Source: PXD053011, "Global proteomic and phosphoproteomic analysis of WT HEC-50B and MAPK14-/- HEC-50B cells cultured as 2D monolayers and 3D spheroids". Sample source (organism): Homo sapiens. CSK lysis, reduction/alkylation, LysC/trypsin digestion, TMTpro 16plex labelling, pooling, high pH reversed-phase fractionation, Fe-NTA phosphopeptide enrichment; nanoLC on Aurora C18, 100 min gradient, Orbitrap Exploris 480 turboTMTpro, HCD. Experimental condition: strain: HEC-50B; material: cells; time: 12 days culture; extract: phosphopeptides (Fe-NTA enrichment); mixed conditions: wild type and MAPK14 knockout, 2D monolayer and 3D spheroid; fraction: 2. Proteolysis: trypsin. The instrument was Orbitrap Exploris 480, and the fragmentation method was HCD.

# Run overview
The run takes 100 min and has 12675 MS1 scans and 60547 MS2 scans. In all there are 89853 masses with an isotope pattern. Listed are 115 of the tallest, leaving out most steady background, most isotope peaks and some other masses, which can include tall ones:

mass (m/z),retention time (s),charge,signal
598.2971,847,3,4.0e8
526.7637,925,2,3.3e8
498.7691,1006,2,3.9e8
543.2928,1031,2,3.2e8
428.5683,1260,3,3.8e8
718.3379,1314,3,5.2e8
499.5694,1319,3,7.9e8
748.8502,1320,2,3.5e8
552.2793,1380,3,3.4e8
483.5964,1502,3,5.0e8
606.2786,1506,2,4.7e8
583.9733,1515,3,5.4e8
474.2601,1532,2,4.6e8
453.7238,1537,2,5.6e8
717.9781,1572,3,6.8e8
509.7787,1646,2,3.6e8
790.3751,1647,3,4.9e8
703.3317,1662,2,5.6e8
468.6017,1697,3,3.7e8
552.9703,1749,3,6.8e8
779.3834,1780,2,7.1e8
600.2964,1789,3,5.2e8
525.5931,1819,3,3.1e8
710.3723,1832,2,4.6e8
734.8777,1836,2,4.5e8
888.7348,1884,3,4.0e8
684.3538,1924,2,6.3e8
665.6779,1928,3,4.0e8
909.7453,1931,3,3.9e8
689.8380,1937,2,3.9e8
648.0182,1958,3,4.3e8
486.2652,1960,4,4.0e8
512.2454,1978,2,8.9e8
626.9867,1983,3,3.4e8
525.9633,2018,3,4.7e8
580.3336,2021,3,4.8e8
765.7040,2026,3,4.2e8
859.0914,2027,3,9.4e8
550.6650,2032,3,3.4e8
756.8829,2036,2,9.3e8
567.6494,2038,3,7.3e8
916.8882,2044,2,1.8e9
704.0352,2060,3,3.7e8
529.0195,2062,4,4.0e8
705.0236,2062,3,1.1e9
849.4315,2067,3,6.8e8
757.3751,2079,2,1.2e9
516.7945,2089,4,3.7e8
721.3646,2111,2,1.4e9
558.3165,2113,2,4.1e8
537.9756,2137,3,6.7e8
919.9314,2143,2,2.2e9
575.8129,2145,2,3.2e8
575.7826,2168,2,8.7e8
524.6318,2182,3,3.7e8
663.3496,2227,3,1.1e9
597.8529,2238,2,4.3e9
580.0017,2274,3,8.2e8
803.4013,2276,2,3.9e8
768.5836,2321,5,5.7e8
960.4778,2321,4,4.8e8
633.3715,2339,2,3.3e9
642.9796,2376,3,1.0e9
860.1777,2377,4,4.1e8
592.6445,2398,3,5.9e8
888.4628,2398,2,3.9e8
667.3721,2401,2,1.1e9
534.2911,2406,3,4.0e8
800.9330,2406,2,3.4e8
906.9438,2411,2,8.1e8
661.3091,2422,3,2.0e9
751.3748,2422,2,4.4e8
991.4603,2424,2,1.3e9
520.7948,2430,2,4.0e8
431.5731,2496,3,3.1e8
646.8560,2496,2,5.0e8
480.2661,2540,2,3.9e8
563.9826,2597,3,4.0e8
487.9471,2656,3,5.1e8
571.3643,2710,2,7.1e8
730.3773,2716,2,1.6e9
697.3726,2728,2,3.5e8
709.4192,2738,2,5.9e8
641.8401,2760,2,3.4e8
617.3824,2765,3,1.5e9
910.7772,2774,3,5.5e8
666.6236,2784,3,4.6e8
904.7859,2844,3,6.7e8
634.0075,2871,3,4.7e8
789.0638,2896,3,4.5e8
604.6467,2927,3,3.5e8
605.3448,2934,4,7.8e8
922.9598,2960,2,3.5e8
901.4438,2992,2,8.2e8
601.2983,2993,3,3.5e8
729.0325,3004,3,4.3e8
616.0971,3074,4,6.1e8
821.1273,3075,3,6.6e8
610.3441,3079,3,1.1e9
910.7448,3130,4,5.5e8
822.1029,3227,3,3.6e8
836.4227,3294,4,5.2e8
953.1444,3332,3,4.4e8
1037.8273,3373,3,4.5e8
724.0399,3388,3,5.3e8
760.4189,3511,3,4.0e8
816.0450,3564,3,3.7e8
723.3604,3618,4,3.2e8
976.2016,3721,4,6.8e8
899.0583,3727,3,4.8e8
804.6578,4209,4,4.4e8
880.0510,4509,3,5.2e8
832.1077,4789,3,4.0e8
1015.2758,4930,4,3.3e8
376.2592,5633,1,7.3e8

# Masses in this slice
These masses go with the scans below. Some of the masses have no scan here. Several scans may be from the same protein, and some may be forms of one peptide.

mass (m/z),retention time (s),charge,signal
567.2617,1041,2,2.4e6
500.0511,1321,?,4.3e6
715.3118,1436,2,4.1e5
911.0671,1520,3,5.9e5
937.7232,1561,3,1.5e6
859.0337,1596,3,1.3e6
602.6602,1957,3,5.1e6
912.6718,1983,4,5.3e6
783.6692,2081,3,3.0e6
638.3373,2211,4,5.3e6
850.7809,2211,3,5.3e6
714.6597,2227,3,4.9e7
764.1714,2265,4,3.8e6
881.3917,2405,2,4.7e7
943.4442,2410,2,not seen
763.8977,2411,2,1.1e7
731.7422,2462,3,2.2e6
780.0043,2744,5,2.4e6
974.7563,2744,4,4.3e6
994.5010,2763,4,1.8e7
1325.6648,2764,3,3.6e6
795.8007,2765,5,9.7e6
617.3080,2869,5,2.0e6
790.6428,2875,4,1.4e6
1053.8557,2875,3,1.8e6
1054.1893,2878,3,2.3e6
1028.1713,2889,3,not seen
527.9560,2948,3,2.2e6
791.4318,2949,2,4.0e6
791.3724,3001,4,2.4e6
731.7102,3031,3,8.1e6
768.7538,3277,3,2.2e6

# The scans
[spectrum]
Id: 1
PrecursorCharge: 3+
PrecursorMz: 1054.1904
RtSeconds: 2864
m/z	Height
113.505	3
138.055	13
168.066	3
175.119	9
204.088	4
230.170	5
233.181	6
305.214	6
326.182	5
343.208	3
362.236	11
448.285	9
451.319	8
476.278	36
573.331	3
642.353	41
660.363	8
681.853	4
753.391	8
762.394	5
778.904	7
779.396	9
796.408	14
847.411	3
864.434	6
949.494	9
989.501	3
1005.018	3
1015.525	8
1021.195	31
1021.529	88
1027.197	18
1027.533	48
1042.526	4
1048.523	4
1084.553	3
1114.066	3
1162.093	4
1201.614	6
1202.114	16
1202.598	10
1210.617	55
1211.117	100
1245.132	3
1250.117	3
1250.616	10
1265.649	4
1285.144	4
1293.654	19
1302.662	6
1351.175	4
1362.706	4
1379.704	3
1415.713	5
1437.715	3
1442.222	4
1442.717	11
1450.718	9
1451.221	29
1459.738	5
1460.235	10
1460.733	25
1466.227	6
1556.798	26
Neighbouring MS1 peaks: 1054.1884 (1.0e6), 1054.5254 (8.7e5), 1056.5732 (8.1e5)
Peaks accounted for:
y1 +R 175.119
y3 +PA 343.208
y10 796.408
y14 1265.649
y15 +P 1362.706
y15^2+ 681.853
y16 +P 1459.738
y17 +P 1556.798
y17^2+ 778.904
y20^2+ +GQR 949.494
y22^2+ +GE 1042.526
y25^2+ +PAA 1162.093
y26^2+ +P 1210.617
b1 +(tmtpro)-G 362.236
b2 +N 476.278
b3 +P 573.331
y3-17 326.182
y16-17 1442.717
y21-18^2+ 1005.018
y26-18^2+ 1201.614
y26-17^2+ 1202.114
y27-98^2+ 1245.132
y28-98^2+ 1293.654
b4-98 642.353
b13-98^2+ 753.391
b22-18^2+ 1250.616
a2 448.285
precursor-98^3+ 1021.195
tag ion 305.214
precursor-98^3+ isotope 1021.529
y26^2+ isotope 1211.117
y16 isotope 1460.733
Proposed peptides:
- (tmtpro)-GNPS(ph)PPAAGEGQRPPPPLC(cam)VPGGGGGAPAR picked at isotope +1 [very likely]
Source protein: Tetratricopeptide repeat protein 9A (TTC9, Q92623)

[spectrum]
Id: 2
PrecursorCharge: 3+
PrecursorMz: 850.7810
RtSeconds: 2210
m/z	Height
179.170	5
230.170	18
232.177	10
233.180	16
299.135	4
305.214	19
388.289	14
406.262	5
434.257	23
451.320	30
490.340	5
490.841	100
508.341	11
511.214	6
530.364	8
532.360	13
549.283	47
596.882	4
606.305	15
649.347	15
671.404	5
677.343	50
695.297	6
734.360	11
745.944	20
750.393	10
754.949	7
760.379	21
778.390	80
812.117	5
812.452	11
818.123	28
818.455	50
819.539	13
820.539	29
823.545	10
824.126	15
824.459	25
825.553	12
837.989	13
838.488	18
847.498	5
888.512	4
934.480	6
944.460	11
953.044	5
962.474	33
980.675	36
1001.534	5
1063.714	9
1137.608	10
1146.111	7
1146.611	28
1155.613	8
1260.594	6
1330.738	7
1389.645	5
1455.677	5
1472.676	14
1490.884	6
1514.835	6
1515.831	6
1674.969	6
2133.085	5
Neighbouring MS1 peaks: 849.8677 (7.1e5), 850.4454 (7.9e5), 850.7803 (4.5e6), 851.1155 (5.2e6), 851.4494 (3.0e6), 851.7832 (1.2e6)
Peaks accounted for:
y1 +K(tmtpro) 451.320
y3 +PK(tmtpro) 980.675
y3^2+ 490.841
y13^2+ 1001.534
b1 +(tmtpro)-E 434.257
b2 +D 549.283
b3 +G 606.305
b4 +A 677.343
b5 +T 778.390
b7 +PS 962.474
b10 +PSN 1260.594
b11 +E 1389.645
y4-98 1063.714
y4-98^2+ 532.360
y5-98^2+ 596.882
y8-98 1490.884
y8-98^2+ 745.944
y10-98 1674.969
y10-98^2+ 837.989
y11-98^2+ 888.512
b5-18 760.379
b7-18 944.460
b12-98 1472.676
a1 406.262
a4 649.347
a5 750.393
a7 934.480
precursor-98^3+ 818.123
int. PSN 299.135
int. PK(tmtpro) 530.364
tag ion 305.214
precursor-98^3+ isotope 818.455
y10-98^2+ isotope 838.488
Proposed peptides:
- (tmtpro)-EDGATPSPSNET(ph)PK(tmtpro)K(tmtpro) [near certain]
Source protein: Myristoylated alanine-rich C-kinase substrate (MARCKS, P29966)

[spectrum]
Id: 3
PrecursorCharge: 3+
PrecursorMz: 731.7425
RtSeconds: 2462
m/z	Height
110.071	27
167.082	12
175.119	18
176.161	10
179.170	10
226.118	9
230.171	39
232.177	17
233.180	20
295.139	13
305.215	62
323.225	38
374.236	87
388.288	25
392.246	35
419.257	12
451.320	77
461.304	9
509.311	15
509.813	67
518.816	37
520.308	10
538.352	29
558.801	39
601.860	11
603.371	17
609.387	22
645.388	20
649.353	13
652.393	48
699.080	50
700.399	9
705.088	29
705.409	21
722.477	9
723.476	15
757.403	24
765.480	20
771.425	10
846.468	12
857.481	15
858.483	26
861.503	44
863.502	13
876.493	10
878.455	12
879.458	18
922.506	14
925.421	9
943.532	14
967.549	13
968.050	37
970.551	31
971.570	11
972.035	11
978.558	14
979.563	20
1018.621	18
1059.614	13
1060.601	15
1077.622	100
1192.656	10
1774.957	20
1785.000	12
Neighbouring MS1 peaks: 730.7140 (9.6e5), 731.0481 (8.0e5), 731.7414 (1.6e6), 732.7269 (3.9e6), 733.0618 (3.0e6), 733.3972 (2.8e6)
Peaks accounted for:
y1 +K(tmtpro) 451.320
y2 +S 538.352
y3 +N 652.393
y4 +L 765.480
y7 +PSQ 1077.622
y8 +D 1192.656
y10^2+ +PK(tmtpro) 861.503
b4^2+ 558.801
y4-18^2+ 374.236
y7-18 1059.614
y7-17 1060.601
b4-98 1018.621
b4-98^2+ 509.813
b6-98^2+ 601.860
precursor-98^3+ 699.080
int. PK(tmtpro)D 645.388
tag ion 305.215
Proposed peptides:
- (tmtpro)-S(ph)PK(tmtpro)DPSQLNSK(tmtpro) [near certain]
Source protein: THUMP domain-containing protein 1 (THUMPD1, Q9NXG2)

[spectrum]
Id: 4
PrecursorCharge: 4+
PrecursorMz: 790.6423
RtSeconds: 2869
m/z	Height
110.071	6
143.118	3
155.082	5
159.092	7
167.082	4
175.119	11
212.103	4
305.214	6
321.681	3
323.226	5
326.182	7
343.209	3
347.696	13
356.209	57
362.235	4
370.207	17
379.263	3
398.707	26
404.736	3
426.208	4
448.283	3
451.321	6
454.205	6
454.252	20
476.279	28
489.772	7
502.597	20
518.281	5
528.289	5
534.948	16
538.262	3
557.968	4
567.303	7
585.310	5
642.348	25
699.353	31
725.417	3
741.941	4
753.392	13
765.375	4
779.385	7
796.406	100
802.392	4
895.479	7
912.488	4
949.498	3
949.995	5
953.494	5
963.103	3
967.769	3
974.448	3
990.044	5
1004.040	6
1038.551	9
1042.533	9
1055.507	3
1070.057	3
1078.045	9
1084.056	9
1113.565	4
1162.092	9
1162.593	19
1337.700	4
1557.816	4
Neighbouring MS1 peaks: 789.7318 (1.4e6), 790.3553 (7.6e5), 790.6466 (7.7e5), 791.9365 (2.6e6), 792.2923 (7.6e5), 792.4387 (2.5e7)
Peaks accounted for:
y1 +R 175.119
y3 +PA 343.209
y6 +GGA 528.289
y7 +G 585.310
y9 +GG 699.353
y10 +P 796.406
y10^2+ 398.707
y11 +V 895.479
y12 +C(cam) 1055.507
y20^2+ 949.498
y22^2+ +GE 1042.533
y23^2+ +A 1078.045
y24^2+ +A 1113.565
y25^2+ +P 1162.092
b1 +(tmtpro)-G 362.235
b2 +N 476.279
y3-17 326.182
y10-17 779.385
b4-98 642.348
b13-98^2+ 753.392
b18-98^2+ 1004.040
b19-98^2+ 1084.056
a2 448.283
int. PG 155.082
int. NP 212.103
tag ion 305.214
y20^2+ isotope 949.995
y25^2+ isotope 1162.593
Proposed peptides:
- (tmtpro)-GNPS(ph)PPAAGEGQRPPPPLC(cam)VPGGGGGAPAR [near certain]
Source protein: Tetratricopeptide repeat protein 9A (TTC9, Q92623)

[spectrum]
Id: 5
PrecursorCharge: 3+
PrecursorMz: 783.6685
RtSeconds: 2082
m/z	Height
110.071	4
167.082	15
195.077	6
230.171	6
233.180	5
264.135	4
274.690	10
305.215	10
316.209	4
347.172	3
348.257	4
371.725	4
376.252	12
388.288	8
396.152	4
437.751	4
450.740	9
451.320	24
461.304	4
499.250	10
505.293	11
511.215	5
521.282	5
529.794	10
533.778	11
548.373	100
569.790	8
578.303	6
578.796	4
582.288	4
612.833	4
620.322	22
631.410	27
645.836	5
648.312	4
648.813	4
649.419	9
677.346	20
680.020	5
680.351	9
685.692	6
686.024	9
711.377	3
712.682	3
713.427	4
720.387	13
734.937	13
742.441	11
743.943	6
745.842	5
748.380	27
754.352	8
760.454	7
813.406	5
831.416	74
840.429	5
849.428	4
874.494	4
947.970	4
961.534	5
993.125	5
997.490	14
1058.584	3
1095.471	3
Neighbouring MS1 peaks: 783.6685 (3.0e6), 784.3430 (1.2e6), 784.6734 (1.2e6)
Peaks accounted for:
y1 +K(tmtpro) 451.320
y2 +P 548.373
y2^2+ 274.690
b1 +(tmtpro)-A 376.252
b2 +E 505.293
b3 +D 620.322
b4 +G 677.346
b5 +A 748.380
y3-98 631.410
y3-18 711.377
y3-98^2+ 316.209
y4-98 760.454
y5-98 874.494
y5-98^2+ 437.751
y6-98 961.534
y7-98 1058.584
y7-98^2+ 529.794
b6-98 831.416
b8-98 1095.471
a1 348.257
a5 720.387
tag ion 305.215
Proposed peptides:
- (tmtpro)-AEDGAT(ph)PS(ph)PSNET(ph)PK(tmtpro) [near certain]
Source protein: Myristoylated alanine-rich C-kinase substrate (MARCKS, P29966)

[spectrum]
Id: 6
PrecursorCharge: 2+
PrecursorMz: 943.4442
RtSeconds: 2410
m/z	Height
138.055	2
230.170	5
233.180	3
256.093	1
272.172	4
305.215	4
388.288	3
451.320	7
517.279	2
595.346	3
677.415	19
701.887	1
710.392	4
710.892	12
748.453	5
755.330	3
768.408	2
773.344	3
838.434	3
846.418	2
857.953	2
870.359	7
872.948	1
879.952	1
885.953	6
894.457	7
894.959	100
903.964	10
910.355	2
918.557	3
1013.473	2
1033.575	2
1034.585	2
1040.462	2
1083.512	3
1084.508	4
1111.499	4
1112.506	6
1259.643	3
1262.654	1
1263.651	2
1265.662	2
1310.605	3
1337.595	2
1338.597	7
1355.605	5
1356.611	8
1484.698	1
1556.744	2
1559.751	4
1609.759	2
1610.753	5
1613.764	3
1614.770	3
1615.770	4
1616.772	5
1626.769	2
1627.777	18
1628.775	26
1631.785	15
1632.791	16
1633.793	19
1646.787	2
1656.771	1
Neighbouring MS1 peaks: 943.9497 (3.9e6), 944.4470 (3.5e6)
Peaks accounted for:
y1 +K(tmtpro) 451.320
y3 +PE 677.415
y4 +A 748.453
y6 +GL 918.557
y7 +D 1033.575
y8^2+ +R 595.346
y10^2+ +TE 710.392
b7-98 755.330
b8-98 870.359
b10-98 1040.462
b11-98 1111.499
b13-98 1337.595
precursor-98^2+ 894.457
tag ion 305.215
Proposed peptides:
- (ac)-AAS(ph)DTERDGLAPEK(tmtpro) [very likely]
- (ac)-AASDT(ph)ERDGLAPEK(tmtpro) [long shot]
These differ only in where the modification sits.
Source protein: Arginine/serine-rich coiled-coil protein 2 (RSRC2, Q7L4I2)

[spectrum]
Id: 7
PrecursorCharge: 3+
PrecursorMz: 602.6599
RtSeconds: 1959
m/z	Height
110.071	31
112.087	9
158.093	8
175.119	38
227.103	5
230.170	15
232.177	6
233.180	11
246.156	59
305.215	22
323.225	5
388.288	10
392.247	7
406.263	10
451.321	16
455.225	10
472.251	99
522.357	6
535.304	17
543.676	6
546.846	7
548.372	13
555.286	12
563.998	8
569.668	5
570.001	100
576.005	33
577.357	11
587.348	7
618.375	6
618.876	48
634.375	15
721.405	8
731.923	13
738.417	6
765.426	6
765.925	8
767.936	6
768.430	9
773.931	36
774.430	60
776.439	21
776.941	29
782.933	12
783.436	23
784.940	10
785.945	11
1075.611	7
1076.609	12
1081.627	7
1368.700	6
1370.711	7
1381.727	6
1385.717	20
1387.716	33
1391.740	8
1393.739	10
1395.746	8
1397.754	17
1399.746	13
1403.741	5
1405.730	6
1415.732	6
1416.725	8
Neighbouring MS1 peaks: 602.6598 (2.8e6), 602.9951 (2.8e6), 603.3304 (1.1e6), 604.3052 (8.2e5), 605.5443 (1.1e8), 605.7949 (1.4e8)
Peaks accounted for:
y1 +R 175.119
y2 +A 246.156
y4 +PE 472.251
b1 +(tmtpro)-T 406.263
b2 +E 535.304
b3 +V 634.375
b4 +S 721.405
b5^2+ +K(tmtpro) 577.357
y1-17 158.093
y4-17 455.225
y5-98 555.286
y8-98^2+ 587.348
b6-98^2+ 618.876
b8-98^2+ 731.923
precursor-98^3+ 570.001
int. PE 227.103
imm. R-17 112.087
tag ion 305.215
Proposed peptides:
- (tmtpro)-TEVSK(tmtpro)T(ph)PEAR [near certain]
Source protein: Melanoma-associated antigen D2 (MAGED2, Q9UNF1)

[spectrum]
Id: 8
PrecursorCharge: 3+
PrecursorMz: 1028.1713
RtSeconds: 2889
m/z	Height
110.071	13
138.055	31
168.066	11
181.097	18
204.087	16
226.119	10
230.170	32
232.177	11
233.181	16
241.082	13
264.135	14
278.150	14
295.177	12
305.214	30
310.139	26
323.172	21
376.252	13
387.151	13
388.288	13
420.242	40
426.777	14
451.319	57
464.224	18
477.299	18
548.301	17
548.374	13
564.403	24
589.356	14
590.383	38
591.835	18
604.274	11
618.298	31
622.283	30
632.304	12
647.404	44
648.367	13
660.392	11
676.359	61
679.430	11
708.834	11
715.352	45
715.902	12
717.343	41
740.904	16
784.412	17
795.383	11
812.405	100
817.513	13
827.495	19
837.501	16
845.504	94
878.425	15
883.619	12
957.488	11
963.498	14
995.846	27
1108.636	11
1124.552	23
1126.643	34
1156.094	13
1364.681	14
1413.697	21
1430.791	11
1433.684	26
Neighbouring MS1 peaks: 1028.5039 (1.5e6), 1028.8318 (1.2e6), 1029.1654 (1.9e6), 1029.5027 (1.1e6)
Peaks accounted for:
y1 +K(tmtpro) 451.319
y2 +K(tmtpro) 883.619
b1 +(tmtpro)-D 420.242
b2 +Q 548.301
b3 +Q 676.359
a3 648.367
tag ion 305.214
Proposed peptides:
- (tmtpro)-DQQPS(ph)GSEGEDDDAEAALK(tmtpro)K(tmtpro) [toss-up]
- (tmtpro)-DQQPSGS(ph)EGEDDDAEAALK(tmtpro)K(tmtpro) [long shot]
These differ only in where the modification sits.
Source protein: THUMP domain-containing protein 1 (THUMPD1, Q9NXG2)

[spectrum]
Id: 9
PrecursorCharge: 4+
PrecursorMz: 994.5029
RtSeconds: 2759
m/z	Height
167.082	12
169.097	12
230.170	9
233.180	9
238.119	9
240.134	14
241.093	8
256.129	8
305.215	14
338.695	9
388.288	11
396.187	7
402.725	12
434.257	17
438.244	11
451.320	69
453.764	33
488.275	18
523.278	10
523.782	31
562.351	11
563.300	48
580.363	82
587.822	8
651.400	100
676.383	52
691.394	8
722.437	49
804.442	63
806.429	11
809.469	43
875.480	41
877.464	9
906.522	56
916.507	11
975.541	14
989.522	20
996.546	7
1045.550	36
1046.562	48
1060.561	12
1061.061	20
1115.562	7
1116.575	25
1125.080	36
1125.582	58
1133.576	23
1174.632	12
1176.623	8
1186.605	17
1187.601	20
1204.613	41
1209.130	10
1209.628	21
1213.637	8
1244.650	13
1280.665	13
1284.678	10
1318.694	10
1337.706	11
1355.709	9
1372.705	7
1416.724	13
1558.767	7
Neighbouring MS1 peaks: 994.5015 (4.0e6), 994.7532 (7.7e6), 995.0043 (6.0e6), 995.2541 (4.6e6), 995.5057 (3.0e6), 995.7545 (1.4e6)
Peaks accounted for:
y1 +K(tmtpro) 451.320
y2 +E 580.363
y3 +A 651.400
y4 +A 722.437
y5 +S 809.469
y6 +P 906.522
y6^2+ 453.764
b1 +(tmtpro)-E 434.257
b2 +E 563.300
b3 +L 676.383
b4 +Q 804.442
b5 +A 875.480
b6 +N 989.522
b8 +GS 1133.576
b9 +A 1204.613
b11 +PA 1372.705
b13 +AD 1558.767
b15^2+ +K(tmtpro)E 1060.561
b16^2+ +E 1125.080
b18^2+ +PA 1209.130
b19^2+ +A 1244.650
y2-18 562.351
y7-98 975.541
y7-98^2+ 488.275
y10-98 1174.632
y10-98^2+ 587.822
y12-98 1318.694
b8-18 1115.562
b9-18 1186.605
b16-17^2+ 1116.575
a9 1176.623
int. AP 169.097
int. SAP-18 238.119
int. APA 240.134
int. SAP 256.129
int. K(tmtpro)EE 691.394
int. PAADK(tmtpro)E 916.507
tag ion 305.215
b15^2+ isotope 1061.061
b16^2+ isotope 1125.582
b9-18 isotope 1187.601
b18^2+ isotope 1209.628
Proposed peptides:
- (tmtpro)-EELQANGSAPAADK(tmtpro)EEPAAAGSGAAS(ph)PSAAEK(tmtpro) [near certain]
Source protein: Myristoylated alanine-rich C-kinase substrate (MARCKS, P29966)

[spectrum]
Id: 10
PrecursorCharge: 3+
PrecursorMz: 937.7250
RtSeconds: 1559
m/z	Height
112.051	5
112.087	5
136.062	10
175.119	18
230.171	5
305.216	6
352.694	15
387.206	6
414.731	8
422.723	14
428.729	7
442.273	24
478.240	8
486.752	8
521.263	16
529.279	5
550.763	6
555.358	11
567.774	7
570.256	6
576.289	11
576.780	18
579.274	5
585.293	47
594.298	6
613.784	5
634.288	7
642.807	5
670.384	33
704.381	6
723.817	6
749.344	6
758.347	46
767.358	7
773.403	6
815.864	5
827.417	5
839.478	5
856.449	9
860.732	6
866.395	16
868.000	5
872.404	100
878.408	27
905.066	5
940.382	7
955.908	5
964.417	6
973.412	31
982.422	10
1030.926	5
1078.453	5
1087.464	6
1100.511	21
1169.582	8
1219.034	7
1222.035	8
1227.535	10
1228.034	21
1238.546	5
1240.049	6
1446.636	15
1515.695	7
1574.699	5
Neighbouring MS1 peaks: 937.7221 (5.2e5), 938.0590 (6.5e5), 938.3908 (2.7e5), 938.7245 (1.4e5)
Peaks accounted for:
y1 +R 175.119
y7 704.381
y7^2+ 352.694
b1 +(tmtpro)-H 442.273
b2 +L 555.358
b3 +D 670.384
b5 +GE 856.449
b5^2+ 428.729
b7 +ED 1100.511
b7^2+ 550.763
b8^2+ +G 579.274
b11 +SSD 1446.636
b11^2+ 723.817
b12 +Q 1574.699
y5-17 529.279
y8-98 773.403
y8-98^2+ 387.206
y9-98^2+ 422.723
y10-98^2+ 486.752
y11-98^2+ 570.256
b9-18^2+ 613.784
precursor-98^3+ 905.066
imm. R-17 112.087
tag ion 305.216
Proposed peptides:
- (tmtpro)-HLDGEEDGSSDQS(ph)QAS(ph)GTTGGRR [very likely]
Source protein: Melanoma-associated antigen D2 (MAGED2, Q9UNF1)

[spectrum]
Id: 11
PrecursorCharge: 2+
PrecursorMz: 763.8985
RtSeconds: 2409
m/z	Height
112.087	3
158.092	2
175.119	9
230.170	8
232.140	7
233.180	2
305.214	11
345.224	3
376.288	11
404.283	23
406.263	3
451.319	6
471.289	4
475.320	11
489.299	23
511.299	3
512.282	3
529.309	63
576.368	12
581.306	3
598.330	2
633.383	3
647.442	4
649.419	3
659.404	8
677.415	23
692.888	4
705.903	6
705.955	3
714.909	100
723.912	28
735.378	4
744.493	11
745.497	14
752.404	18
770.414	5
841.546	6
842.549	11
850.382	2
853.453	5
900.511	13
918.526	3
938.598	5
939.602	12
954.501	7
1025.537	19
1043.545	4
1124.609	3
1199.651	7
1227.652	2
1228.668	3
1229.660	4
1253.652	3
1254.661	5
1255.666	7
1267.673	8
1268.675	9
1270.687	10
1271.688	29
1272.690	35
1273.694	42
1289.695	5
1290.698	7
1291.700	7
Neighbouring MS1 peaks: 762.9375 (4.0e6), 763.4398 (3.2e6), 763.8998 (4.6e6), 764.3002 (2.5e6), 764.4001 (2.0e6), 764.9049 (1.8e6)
Peaks accounted for:
y1 +R 175.119
y2 +G 232.140
y3 +L 345.224
y5 +PS 529.309
y8 +PGS(ph) 850.382
b1 +(tmtpro)-V 404.283
b2 +A 475.320
b3 +T 576.368
b4 +T 677.415
y1-17 158.092
y5-18 511.299
y5-17 512.282
y6-98 598.330
y8-98 752.404
y9-98 853.453
y10-98 954.501
y11-98 1025.537
b4-18 659.404
b7-98 900.511
a1 376.288
a4 649.419
precursor-98^2+ 714.909
imm. R-17 112.087
tag ion 305.214
Proposed peptides:
- (tmtpro)-VATTPGS(ph)PSLGR [near certain]
Source protein: Tensin-1 (TNS1, Q9HBL0)

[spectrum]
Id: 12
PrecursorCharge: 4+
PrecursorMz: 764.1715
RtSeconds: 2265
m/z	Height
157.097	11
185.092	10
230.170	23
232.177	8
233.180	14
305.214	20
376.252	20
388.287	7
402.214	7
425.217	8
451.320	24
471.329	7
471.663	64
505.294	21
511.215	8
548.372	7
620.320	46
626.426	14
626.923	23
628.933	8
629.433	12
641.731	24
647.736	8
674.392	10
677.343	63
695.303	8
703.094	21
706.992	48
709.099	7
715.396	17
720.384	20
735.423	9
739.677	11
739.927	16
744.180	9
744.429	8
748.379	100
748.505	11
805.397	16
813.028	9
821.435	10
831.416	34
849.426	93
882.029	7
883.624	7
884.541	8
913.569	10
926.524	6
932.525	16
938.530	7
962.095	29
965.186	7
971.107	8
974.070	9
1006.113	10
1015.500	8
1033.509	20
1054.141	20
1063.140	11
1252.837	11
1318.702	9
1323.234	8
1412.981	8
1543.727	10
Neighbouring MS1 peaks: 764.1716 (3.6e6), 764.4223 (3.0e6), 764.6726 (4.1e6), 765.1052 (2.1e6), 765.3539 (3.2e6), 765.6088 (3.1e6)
Against scan 5, this peptide measures about 704.67 Da heavier. Recurring here: that scan's b1, b2, b3, b4, b5 and y1.
Peaks accounted for:
y1 +K(tmtpro) 451.320
y2 +K(tmtpro) 883.624
y4 +PK(tmtpro) 1412.981
y4^2+ 706.992
y4^3+ 471.663
y9^3+ 674.392
b1 +(tmtpro)-A 376.252
b2 +E 505.294
b3 +D 620.320
b4 +G 677.343
b5 +A 748.379
b6 +T 849.426
b8 +PS 1033.509
y5-98^2+ 748.505
y6-98^2+ 813.028
y8-98^2+ 913.569
y9-98^2+ 962.095
y11-98^2+ 1054.141
b6-18 831.416
b8-18 1015.500
b13-98 1543.727
a5 720.384
a6 821.435
precursor-98^4+ 739.677
int. PS-28 157.097
int. PS 185.092
tag ion 305.214
precursor-98^4+ isotope 739.927
Proposed peptides:
- (tmtpro)-AEDGATPSPSNET(ph)PK(tmtpro)K(tmtpro)K(tmtpro) [very likely]
Source protein: Myristoylated alanine-rich C-kinase substrate (MARCKS, P29966)

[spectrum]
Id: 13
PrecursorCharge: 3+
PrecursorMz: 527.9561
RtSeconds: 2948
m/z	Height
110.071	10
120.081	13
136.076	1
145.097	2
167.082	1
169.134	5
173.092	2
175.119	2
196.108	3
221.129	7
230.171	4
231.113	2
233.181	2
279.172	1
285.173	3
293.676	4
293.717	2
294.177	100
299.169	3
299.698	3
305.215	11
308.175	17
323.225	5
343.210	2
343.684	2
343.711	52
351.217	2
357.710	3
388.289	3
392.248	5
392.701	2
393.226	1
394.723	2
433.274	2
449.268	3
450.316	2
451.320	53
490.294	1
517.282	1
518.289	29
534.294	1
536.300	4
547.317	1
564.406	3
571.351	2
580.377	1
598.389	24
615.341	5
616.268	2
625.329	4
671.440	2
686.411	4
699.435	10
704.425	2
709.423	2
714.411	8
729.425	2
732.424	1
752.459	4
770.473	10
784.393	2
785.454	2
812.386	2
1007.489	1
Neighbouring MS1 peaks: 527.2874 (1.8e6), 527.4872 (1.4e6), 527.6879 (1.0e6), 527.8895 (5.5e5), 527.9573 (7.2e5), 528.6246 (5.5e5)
Peaks accounted for:
y1 +K(tmtpro) 451.320
y2 +F 598.389
y2^2+ 299.698
y3 +T 699.435
y4 +A 770.473
b1 +(tmtpro)-S 392.248
b2 +G 449.268
b3 +S(ph) 616.268
b5 +PV 812.386
y2-18 580.377
y4-18 752.459
b3-98 518.289
b4-98 615.341
b5-98 714.411
b6-98 785.454
a5 784.393
imm. F 120.081
tag ion 305.215
Proposed peptides:
- (tmtpro)-SGS(ph)PVATFK(tmtpro) [near certain]
Source protein: Glutamate-rich WD repeat-containing protein 1 (GRWD1, Q9BQ67)

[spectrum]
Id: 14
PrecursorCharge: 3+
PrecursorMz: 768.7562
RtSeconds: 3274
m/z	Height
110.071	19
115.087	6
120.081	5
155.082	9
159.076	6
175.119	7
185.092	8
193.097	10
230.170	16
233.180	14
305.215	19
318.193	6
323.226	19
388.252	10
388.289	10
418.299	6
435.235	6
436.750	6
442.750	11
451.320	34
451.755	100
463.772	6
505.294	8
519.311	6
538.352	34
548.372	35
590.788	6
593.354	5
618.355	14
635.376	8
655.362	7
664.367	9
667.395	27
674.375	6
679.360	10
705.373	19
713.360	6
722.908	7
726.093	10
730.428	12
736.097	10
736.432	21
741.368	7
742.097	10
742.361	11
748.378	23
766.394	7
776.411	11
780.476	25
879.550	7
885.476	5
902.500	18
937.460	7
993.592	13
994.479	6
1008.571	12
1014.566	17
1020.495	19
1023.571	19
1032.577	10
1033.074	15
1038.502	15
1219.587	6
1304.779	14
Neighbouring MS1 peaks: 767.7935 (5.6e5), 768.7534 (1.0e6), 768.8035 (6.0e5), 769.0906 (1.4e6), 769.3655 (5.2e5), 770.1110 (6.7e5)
Peaks accounted for:
y1 +K(tmtpro) 451.320
y2 +S 538.352
y3 +E 667.395
y4 +L 780.476
y5 +V 879.550
y6 +N 993.592
y9 +PTI 1304.779
b3 +(tmtpro)-SSR 635.376
b3^2+ 318.193
b10^2+ 713.360
b3-17 618.355
b6-98 902.500
b6-98^2+ 451.755
b8-18^2+ 590.788
b10-98^2+ 664.367
precursor-98^3+ 736.097
tag ion 305.215
precursor-98^3+ isotope 736.432
Proposed peptides:
- (tmtpro)-SSRPST(ph)PTINVLESK(tmtpro) [likely]
- (tmtpro)-SSRPS(ph)TPTINVLESK(tmtpro) [long shot]
These differ only in where the modification sits.
Source protein: Histone-lysine N-methyltransferase EZH2 (EZH2, Q15910)

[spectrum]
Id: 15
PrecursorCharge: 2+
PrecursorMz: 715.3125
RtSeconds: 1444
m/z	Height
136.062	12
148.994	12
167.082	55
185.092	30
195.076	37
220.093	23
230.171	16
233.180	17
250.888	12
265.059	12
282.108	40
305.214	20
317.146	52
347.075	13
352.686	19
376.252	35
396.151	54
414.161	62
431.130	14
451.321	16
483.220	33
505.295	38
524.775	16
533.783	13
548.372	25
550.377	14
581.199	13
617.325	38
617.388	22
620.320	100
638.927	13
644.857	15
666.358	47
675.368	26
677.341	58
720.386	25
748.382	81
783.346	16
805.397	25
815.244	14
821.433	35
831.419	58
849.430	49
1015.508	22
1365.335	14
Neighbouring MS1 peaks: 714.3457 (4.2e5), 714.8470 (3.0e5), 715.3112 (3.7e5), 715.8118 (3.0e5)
Compared with scan 5, this peptide measures about 919.37 Da lighter. Shared peaks include that scan's b1, b2, b3, b4 and b5.
Peaks accounted for:
y2 +SN 220.093
y3 +P 317.146
y5 +PS(ph) 581.199
b1 +(tmtpro)-A 376.252
b2 +E 505.295
b3 +D 620.320
b4 +G 677.341
b5 +A 748.382
b6 +T 849.430
y5-98 483.220
b6-18 831.419
b8-98 1015.508
a5 720.386
a6 821.433
int. PS-18 167.082
int. PS 185.092
int. PS(ph) 265.059
tag ion 305.214
Proposed peptides:
- (tmtpro)-AEDGATPS(ph)PSN [near certain]
Source protein: Myristoylated alanine-rich C-kinase substrate (MARCKS, P29966)

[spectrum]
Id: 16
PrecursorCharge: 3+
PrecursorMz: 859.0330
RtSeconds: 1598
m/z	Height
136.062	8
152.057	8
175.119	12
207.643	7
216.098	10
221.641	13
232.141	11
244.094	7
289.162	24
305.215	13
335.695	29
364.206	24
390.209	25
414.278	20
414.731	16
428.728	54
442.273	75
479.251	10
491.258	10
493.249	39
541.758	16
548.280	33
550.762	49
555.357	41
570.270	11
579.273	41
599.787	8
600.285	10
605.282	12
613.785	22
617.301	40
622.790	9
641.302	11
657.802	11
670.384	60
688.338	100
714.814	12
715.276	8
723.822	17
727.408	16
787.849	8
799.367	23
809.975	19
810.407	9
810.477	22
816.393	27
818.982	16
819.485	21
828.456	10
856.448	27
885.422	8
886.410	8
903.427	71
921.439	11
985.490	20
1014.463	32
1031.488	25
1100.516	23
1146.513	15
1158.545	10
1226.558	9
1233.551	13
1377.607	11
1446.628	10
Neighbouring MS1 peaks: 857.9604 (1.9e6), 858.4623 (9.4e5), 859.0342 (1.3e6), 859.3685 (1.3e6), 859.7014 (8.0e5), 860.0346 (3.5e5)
Relative to scan 10, this peptide measures about 236.08 Da lighter. The peaks in common include scan 10's b5, b5^2+, b7, b7^2+, b8^2+, b11, b11^2+ and y1.
Peaks accounted for:
y1 +R 175.119
y2 +G 232.141
y3 +G 289.162
y4 +T 390.209
y5 +T 491.258
y6 +G 548.280
y7 +S(ph) 715.276
b1 +(tmtpro)-H 442.273
b1^2+ 221.641
b2 +L 555.357
b3 +D 670.384
b3^2+ 335.695
b4 +G 727.408
b4^2+ 364.206
b5 +E 856.448
b5^2+ 428.728
b6 +E 985.490
b6^2+ 493.249
b7 +D 1100.516
b7^2+ 550.762
b8^2+ +G 579.273
b9^2+ +S 622.790
b11 +SD 1446.628
b11^2+ 723.822
b12^2+ +Q 787.849
y7-98 617.301
y8-98 688.338
y9-98 816.393
y10-98 903.427
y11-98 1031.488
y12-98 1146.513
y13-98 1233.551
y15-98 1377.607
b7-18^2+ 541.758
b8-18^2+ 570.270
b9-18 1226.558
b9-18^2+ 613.785
b11-18^2+ 714.814
a1 414.278
a5 828.456
int. QS 216.098
int. DQ 244.094
tag ion 305.215
Proposed peptides:
- (tmtpro)-HLDGEEDGSSDQSQAS(ph)GTTGGR [near certain]
Source protein: Melanoma-associated antigen D2 (MAGED2, Q9UNF1)

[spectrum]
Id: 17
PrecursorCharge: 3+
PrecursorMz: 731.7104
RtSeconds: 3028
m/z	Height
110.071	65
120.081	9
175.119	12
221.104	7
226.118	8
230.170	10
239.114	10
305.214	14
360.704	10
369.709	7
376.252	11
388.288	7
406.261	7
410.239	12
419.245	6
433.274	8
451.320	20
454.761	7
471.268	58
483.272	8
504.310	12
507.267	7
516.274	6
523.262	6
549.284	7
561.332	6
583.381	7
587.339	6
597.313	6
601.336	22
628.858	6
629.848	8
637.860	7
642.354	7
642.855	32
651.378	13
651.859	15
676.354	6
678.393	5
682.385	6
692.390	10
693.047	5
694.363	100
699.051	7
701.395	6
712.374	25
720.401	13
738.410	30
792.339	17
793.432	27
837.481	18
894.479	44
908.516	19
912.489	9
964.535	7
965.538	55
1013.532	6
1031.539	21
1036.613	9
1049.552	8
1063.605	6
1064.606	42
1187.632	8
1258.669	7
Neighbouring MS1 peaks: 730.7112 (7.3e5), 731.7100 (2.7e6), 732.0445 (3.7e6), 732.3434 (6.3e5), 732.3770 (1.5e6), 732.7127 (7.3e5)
Peaks accounted for:
y1 +R 175.119
y4 +PQA 471.268
y7 +PGS(ph) 792.339
b1 +(tmtpro)-A 376.252
b2 +Q 504.310
b3 +F 651.378
b4 +S 738.410
b5 +V 837.481
b6 +A 908.516
b7 +G 965.538
b8 +V 1064.606
b9^2+ +H 601.336
b10^2+ +T 651.859
b11^2+ +V 701.395
y6-98 597.313
y7-98 694.363
y8-98 793.432
y9-98 894.479
y10-98 1031.539
y10-98^2+ 516.274
y12-98 1187.632
y13-98 1258.669
b4-18 720.401
b10-18^2+ 642.855
b11-18^2+ 692.390
a8 1036.613
precursor-98^3+ 699.051
int. HT-18 221.104
int. PQ 226.118
int. HT 239.114
imm. H 110.071
imm. F 120.081
tag ion 305.214
Proposed peptides:
- (tmtpro)-AQFSVAGVHTVPGS(ph)PQAR [near certain]
Source protein: Tensin-1 (TNS1, Q9HBL0)

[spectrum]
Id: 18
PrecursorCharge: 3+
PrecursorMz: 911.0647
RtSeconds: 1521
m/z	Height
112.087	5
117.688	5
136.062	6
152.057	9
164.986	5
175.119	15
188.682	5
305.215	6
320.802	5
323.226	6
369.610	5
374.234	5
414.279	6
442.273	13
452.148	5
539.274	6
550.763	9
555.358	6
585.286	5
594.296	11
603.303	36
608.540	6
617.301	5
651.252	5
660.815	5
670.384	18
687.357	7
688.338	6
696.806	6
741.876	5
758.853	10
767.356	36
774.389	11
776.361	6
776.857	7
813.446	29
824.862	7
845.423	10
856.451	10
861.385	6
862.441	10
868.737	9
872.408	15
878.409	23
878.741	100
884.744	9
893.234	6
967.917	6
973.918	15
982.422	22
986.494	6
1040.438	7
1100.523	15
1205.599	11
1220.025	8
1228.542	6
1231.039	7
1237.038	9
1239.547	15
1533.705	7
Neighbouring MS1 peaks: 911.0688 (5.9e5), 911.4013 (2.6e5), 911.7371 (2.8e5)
Relative to scan 10, the neutral mass is about 79.98 Da lighter. The peaks in common include scan 10's b1, b2, b3, b5, b7, b7^2+ and y1.
Peaks accounted for:
y1 +R 175.119
y9 862.441
y11^2+ +SQ 539.274
y12 +Q 1205.599
y12^2+ 603.303
y13^2+ +D 660.815
b1 +(tmtpro)-H 442.273
b2 +L 555.358
b3 +D 670.384
b5 +GE 856.451
b7 +ED 1100.523
b7^2+ 550.763
y7-17 687.357
y8-17 774.389
y9-17 845.423
y12-18^2+ 594.296
y16-98 1533.705
y16-98^2+ 767.356
y17-98^2+ 824.862
y20-98^2+ 982.422
a1 414.279
precursor-98^3+ 878.409
imm. R-17 112.087
tag ion 305.215
Proposed peptides:
- (tmtpro)-HLDGEEDGSS(ph)DQSQASGTTGGRR [toss-up]
- (tmtpro)-HLDGEEDGS(ph)SDQSQASGTTGGRR [toss-up]
These differ only in where the modification sits.
Source protein: Melanoma-associated antigen D2 (MAGED2, Q9UNF1)

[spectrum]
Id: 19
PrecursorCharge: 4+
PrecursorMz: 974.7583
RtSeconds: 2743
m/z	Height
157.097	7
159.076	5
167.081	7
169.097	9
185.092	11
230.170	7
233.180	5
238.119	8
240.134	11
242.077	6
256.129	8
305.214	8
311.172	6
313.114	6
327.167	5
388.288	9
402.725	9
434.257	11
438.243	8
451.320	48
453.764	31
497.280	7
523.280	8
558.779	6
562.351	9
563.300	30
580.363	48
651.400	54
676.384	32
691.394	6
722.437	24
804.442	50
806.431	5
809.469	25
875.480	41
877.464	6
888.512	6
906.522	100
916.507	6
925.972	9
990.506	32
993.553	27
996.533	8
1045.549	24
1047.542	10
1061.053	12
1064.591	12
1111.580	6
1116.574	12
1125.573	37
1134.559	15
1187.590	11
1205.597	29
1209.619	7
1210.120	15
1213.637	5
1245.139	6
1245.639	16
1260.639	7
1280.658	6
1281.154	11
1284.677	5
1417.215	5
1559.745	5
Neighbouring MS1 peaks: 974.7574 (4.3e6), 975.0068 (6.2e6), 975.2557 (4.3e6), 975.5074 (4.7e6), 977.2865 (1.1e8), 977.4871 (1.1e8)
Against scan 9, the neutral mass is about 78.98 Da lighter. Shared peaks include that scan's b5, y1, y2, y3, y4, y5, y6 and y6^2+.
Peaks accounted for:
y1 +K(tmtpro) 451.320
y2 +E 580.363
y3 +A 651.400
y4 +A 722.437
y5 +S 809.469
y6 +P 906.522
y6^2+ 453.764
y7 +S 993.553
y7^2+ 497.280
y8 +A 1064.591
b1 +(tmtpro)-E 434.257
b2 +E 563.300
b3 +L 676.384
b4 +Q 804.442
b5 +A 875.480
b6 +N(deam) 990.506
b8 +GS 1134.559
b9 +A 1205.597
b13 1559.745
b14^2+ +K(tmtpro) 996.533
b15^2+ +E 1061.053
b16^2+ +E 1125.573
b18^2+ +PA 1209.619
b19^2+ +A 1245.139
b20^2+ +A 1280.658
y2-18 562.351
y6-18 888.512
b9-18 1187.590
b16-18^2+ 1116.574
int. SP-28 157.097
int. SA 159.076
int. SP-18 167.081
int. AP 169.097
int. SP 185.092
int. SAP-18 238.119
int. APA 240.134
int. SAP 256.129
int. APAA 311.172
int. SAPA 327.167
int. K(tmtpro)EE 691.394
int. PAADK(tmtpro)E 916.507
tag ion 305.214
b18^2+ isotope 1210.120
b20^2+ isotope 1281.154
Proposed peptides:
- (tmtpro)-EELQAN(deam)GSAPAADK(tmtpro)EEPAAAGSGAASPSAAEK(tmtpro) [near certain]
Source protein: Myristoylated alanine-rich C-kinase substrate (MARCKS, P29966)

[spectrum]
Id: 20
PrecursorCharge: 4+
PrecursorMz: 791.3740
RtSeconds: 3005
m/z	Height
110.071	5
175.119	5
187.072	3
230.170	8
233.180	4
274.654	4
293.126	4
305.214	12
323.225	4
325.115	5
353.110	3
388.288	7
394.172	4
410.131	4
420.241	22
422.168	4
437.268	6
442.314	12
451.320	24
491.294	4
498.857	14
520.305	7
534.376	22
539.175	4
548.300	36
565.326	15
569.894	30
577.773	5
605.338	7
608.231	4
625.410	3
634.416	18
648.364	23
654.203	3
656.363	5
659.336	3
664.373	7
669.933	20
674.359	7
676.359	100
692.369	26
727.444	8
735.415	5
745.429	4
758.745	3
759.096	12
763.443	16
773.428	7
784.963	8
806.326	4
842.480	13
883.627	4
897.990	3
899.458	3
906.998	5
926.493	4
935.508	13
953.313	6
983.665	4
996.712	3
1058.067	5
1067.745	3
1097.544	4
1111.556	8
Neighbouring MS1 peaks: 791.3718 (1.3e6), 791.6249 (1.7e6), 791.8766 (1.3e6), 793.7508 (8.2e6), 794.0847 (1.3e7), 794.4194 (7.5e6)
Peaks accounted for:
y1 +K(tmtpro) 451.320
y2 +K(tmtpro) 883.627
y2^2+ 442.314
y3 +L 996.712
y3^2+ 498.857
y4 +A 1067.745
y4^2+ 534.376
y5^2+ +A 569.894
y6^2+ +E 634.416
y7^2+ +A 669.933
y8^2+ +D 727.444
y9^2+ +D 784.963
y10^2+ +D 842.480
y11^2+ +E 906.998
y12^2+ +G 935.508
b1 +(tmtpro)-D 420.241
b2 +Q 548.300
b3 +Q 676.359
y6-18^2+ 625.410
y11-18^2+ 897.990
y12-18^2+ 926.493
b3-17 659.336
b6-98 899.458
a2 520.305
a3 648.364
int. EG 187.072
tag ion 305.214
Proposed peptides:
- (tmtpro)-DQQPS(ph)GS(ph)EGEDDDAEAALK(tmtpro)K(tmtpro) [near certain]
Source protein: THUMP domain-containing protein 1 (THUMPD1, Q9NXG2)

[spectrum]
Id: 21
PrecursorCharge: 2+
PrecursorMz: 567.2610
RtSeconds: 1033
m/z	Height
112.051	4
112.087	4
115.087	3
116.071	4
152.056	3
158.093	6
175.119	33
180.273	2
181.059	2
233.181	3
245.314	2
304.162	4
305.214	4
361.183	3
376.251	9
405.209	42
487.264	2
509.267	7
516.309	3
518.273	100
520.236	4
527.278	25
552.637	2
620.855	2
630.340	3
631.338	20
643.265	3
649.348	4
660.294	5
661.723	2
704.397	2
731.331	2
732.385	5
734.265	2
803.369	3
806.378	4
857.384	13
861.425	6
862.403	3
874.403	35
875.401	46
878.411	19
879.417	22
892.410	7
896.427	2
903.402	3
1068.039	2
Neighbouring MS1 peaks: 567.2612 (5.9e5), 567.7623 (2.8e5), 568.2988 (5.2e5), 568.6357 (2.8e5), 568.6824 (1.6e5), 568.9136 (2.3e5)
Peaks accounted for:
y1 +R 175.119
y2 +E 304.162
y3 +T 405.209
y4 +D 520.236
b1 +(tmtpro)-A 376.251
y1-17 158.093
y6-98 660.294
b3-98 516.309
b4-98 631.338
b5-98 732.385
b6-98 861.425
precursor-98^2+ 518.273
imm. R-17 112.087
tag ion 305.214
Proposed peptides:
- (tmtpro)-AAS(ph)DTER [very likely]
Source protein: Arginine/serine-rich coiled-coil protein 2 (RSRC2, Q7L4I2)

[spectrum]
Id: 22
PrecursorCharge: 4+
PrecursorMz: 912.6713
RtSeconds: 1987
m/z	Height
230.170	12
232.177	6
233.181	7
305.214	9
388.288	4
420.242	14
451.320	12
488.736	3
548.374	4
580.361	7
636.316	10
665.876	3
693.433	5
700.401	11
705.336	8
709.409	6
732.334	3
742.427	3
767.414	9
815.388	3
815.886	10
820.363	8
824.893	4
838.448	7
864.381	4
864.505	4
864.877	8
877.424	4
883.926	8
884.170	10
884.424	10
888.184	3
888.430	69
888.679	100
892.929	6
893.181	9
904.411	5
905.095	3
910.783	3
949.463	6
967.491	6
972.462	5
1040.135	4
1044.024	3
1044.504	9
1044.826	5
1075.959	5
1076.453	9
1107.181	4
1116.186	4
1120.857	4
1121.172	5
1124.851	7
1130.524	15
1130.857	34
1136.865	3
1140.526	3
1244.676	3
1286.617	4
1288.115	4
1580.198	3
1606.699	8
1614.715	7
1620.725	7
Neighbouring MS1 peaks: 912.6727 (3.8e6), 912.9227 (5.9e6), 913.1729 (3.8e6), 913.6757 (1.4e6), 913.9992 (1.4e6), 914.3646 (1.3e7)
Peaks accounted for:
y1 +K(tmtpro) 451.320
y2 +E 580.361
y3 +E 709.409
y4 +E 838.448
y5 +E 967.491
y6^2+ +K(tmtpro) 700.401
y13^2+ 1044.024
y19^3+ 910.783
y23^2+ 1614.715
b1 +(tmtpro)-D 420.242
b3 +TD 636.316
b4-98 705.336
b5-98 820.363
b6-98^2+ 488.736
b11-98^2+ 732.334
b18-98^2+ 1075.959
precursor-98^4+ 888.184
tag ion 305.214
b18-98^2+ isotope 1076.453
Proposed peptides:
- (tmtpro)-DTDS(ph)DREAGTETGGENNDK(tmtpro)EEEEK(tmtpro) [very likely]
Source protein: Histone-lysine N-methyltransferase EZH2 (EZH2, Q15910)

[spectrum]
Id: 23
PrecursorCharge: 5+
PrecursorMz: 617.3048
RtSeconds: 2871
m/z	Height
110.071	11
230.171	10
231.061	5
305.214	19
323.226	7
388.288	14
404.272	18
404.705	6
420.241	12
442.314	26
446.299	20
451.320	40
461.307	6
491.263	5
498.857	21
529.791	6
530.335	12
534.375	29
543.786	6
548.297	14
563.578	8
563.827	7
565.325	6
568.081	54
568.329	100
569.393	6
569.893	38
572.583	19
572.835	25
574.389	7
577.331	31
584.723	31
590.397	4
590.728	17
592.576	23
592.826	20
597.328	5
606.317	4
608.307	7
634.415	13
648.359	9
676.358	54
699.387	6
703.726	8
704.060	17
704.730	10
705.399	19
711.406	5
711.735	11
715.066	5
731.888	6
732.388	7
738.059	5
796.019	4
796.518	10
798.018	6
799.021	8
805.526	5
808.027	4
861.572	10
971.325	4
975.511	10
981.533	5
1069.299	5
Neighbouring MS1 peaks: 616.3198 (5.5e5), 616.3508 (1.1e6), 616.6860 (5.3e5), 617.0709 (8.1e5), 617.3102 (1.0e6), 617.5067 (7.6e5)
Peaks accounted for:
y1 +K(tmtpro) 451.320
y2^2+ +K(tmtpro) 442.314
y3^2+ +L 498.857
y4^2+ +A 534.375
y5^2+ +A 569.893
y6^2+ +E 634.415
b1 +(tmtpro)-D 420.241
b2 +Q 548.297
b3 +Q 676.358
a3 648.359
tag ion 305.214
Proposed peptides:
- (tmtpro)-DQQPS(ph)GSEGEDDDAEAALK(tmtpro)K(tmtpro) [toss-up]
- (tmtpro)-DQQPSGS(ph)EGEDDDAEAALK(tmtpro)K(tmtpro) [toss-up]
These differ only in where the modification sits.
Source protein: THUMP domain-containing protein 1 (THUMPD1, Q9NXG2)

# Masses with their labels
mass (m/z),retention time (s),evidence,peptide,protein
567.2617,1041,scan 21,(tmtpro)-AAS(ph)DTER,RSRC2
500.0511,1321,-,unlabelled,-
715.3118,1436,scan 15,(tmtpro)-AEDGATPS(ph)PSN,MARCKS
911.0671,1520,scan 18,(tmtpro)-HLDGEEDGSS(ph)DQSQASGTTGGRR (site uncertain),MAGED2
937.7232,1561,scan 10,(tmtpro)-HLDGEEDGSSDQS(ph)QAS(ph)GTTGGRR,MAGED2
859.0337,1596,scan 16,(tmtpro)-HLDGEEDGSSDQSQAS(ph)GTTGGR,MAGED2
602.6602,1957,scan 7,(tmtpro)-TEVSK(tmtpro)T(ph)PEAR,MAGED2
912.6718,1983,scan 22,(tmtpro)-DTDS(ph)DREAGTETGGENNDK(tmtpro)EEEEK(tmtpro),EZH2
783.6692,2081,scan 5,(tmtpro)-AEDGAT(ph)PS(ph)PSNET(ph)PK(tmtpro),MARCKS
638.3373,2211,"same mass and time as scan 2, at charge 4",(tmtpro)-EDGATPSPSNET(ph)PK(tmtpro)K(tmtpro),MARCKS
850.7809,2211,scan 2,(tmtpro)-EDGATPSPSNET(ph)PK(tmtpro)K(tmtpro),MARCKS
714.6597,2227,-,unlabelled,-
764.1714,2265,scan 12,(tmtpro)-AEDGATPSPSNET(ph)PK(tmtpro)K(tmtpro)K(tmtpro),MARCKS
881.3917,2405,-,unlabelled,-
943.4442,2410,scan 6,(ac)-AAS(ph)DTERDGLAPEK(tmtpro) (site uncertain),RSRC2
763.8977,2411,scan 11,(tmtpro)-VATTPGS(ph)PSLGR,TNS1
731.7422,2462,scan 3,(tmtpro)-S(ph)PK(tmtpro)DPSQLNSK(tmtpro),THUMPD1
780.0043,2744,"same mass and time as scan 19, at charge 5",(tmtpro)-EELQAN(deam)GSAPAADK(tmtpro)EEPAAAGSGAASPSAAEK(tmtpro),MARCKS
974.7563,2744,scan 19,(tmtpro)-EELQAN(deam)GSAPAADK(tmtpro)EEPAAAGSGAASPSAAEK(tmtpro),MARCKS
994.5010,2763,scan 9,(tmtpro)-EELQANGSAPAADK(tmtpro)EEPAAAGSGAAS(ph)PSAAEK(tmtpro),MARCKS
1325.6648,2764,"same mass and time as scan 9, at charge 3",(tmtpro)-EELQANGSAPAADK(tmtpro)EEPAAAGSGAAS(ph)PSAAEK(tmtpro),MARCKS
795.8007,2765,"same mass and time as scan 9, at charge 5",(tmtpro)-EELQANGSAPAADK(tmtpro)EEPAAAGSGAAS(ph)PSAAEK(tmtpro),MARCKS
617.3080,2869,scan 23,(tmtpro)-DQQPS(ph)GSEGEDDDAEAALK(tmtpro)K(tmtpro) (site uncertain),THUMPD1
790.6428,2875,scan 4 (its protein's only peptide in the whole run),(tmtpro)-GNPS(ph)PPAAGEGQRPPPPLC(cam)VPGGGGGAPAR,TTC9 (rests on one peptide)
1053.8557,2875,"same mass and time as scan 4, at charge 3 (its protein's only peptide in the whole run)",(tmtpro)-GNPS(ph)PPAAGEGQRPPPPLC(cam)VPGGGGGAPAR,TTC9 (rests on one peptide)
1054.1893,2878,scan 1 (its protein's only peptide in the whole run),(tmtpro)-GNPS(ph)PPAAGEGQRPPPPLC(cam)VPGGGGGAPAR picked at isotope +1,TTC9 (rests on one peptide)
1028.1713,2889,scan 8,(tmtpro)-DQQPS(ph)GSEGEDDDAEAALK(tmtpro)K(tmtpro) (site uncertain),THUMPD1
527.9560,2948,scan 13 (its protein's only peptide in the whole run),(tmtpro)-SGS(ph)PVATFK(tmtpro),GRWD1 (rests on one peptide)
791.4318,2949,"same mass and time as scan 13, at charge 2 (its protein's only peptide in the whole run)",(tmtpro)-SGS(ph)PVATFK(tmtpro),GRWD1 (rests on one peptide)
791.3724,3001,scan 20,(tmtpro)-DQQPS(ph)GS(ph)EGEDDDAEAALK(tmtpro)K(tmtpro),THUMPD1
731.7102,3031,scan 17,(tmtpro)-AQFSVAGVHTVPGS(ph)PQAR,TNS1
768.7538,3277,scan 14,(tmtpro)-SSRPST(ph)PTINVLESK(tmtpro) (site uncertain),EZH2

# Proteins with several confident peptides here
- Scans 2, 5, 9, 12, 15 and 19: 5 peptides of Myristoylated alanine-rich C-kinase substrate (MARCKS, P29966). These scans cover residues 56-87 and 138-154 of its 332 residues.
- Scans 3, 8, 20 and 23: 2 peptides of THUMP domain-containing protein 1 (THUMPD1, Q9NXG2). These scans cover residues 82-101 and 270-280 of its 353 residues.
- Scans 6 and 21: 2 peptides of Arginine/serine-rich coiled-coil protein 2 (RSRC2, Q7L4I2). These scans cover residues 2-15 of its 434 residues.
- Scans 7, 10, 16 and 18: 3 peptides of Melanoma-associated antigen D2 (MAGED2, Q9UNF1). These scans cover residues 67-76 and 182-204 of its 606 residues.
- Scans 11 and 17: 2 peptides of Tensin-1 (TNS1, Q9HBL0). These scans cover residues 1268-1285 and 1367-1378 of its 1839 residues.
- Scans 14 and 22: 2 peptides of Histone-lysine N-methyltransferase EZH2 (EZH2, Q15910). These scans cover residues 362-400 of its 746 residues.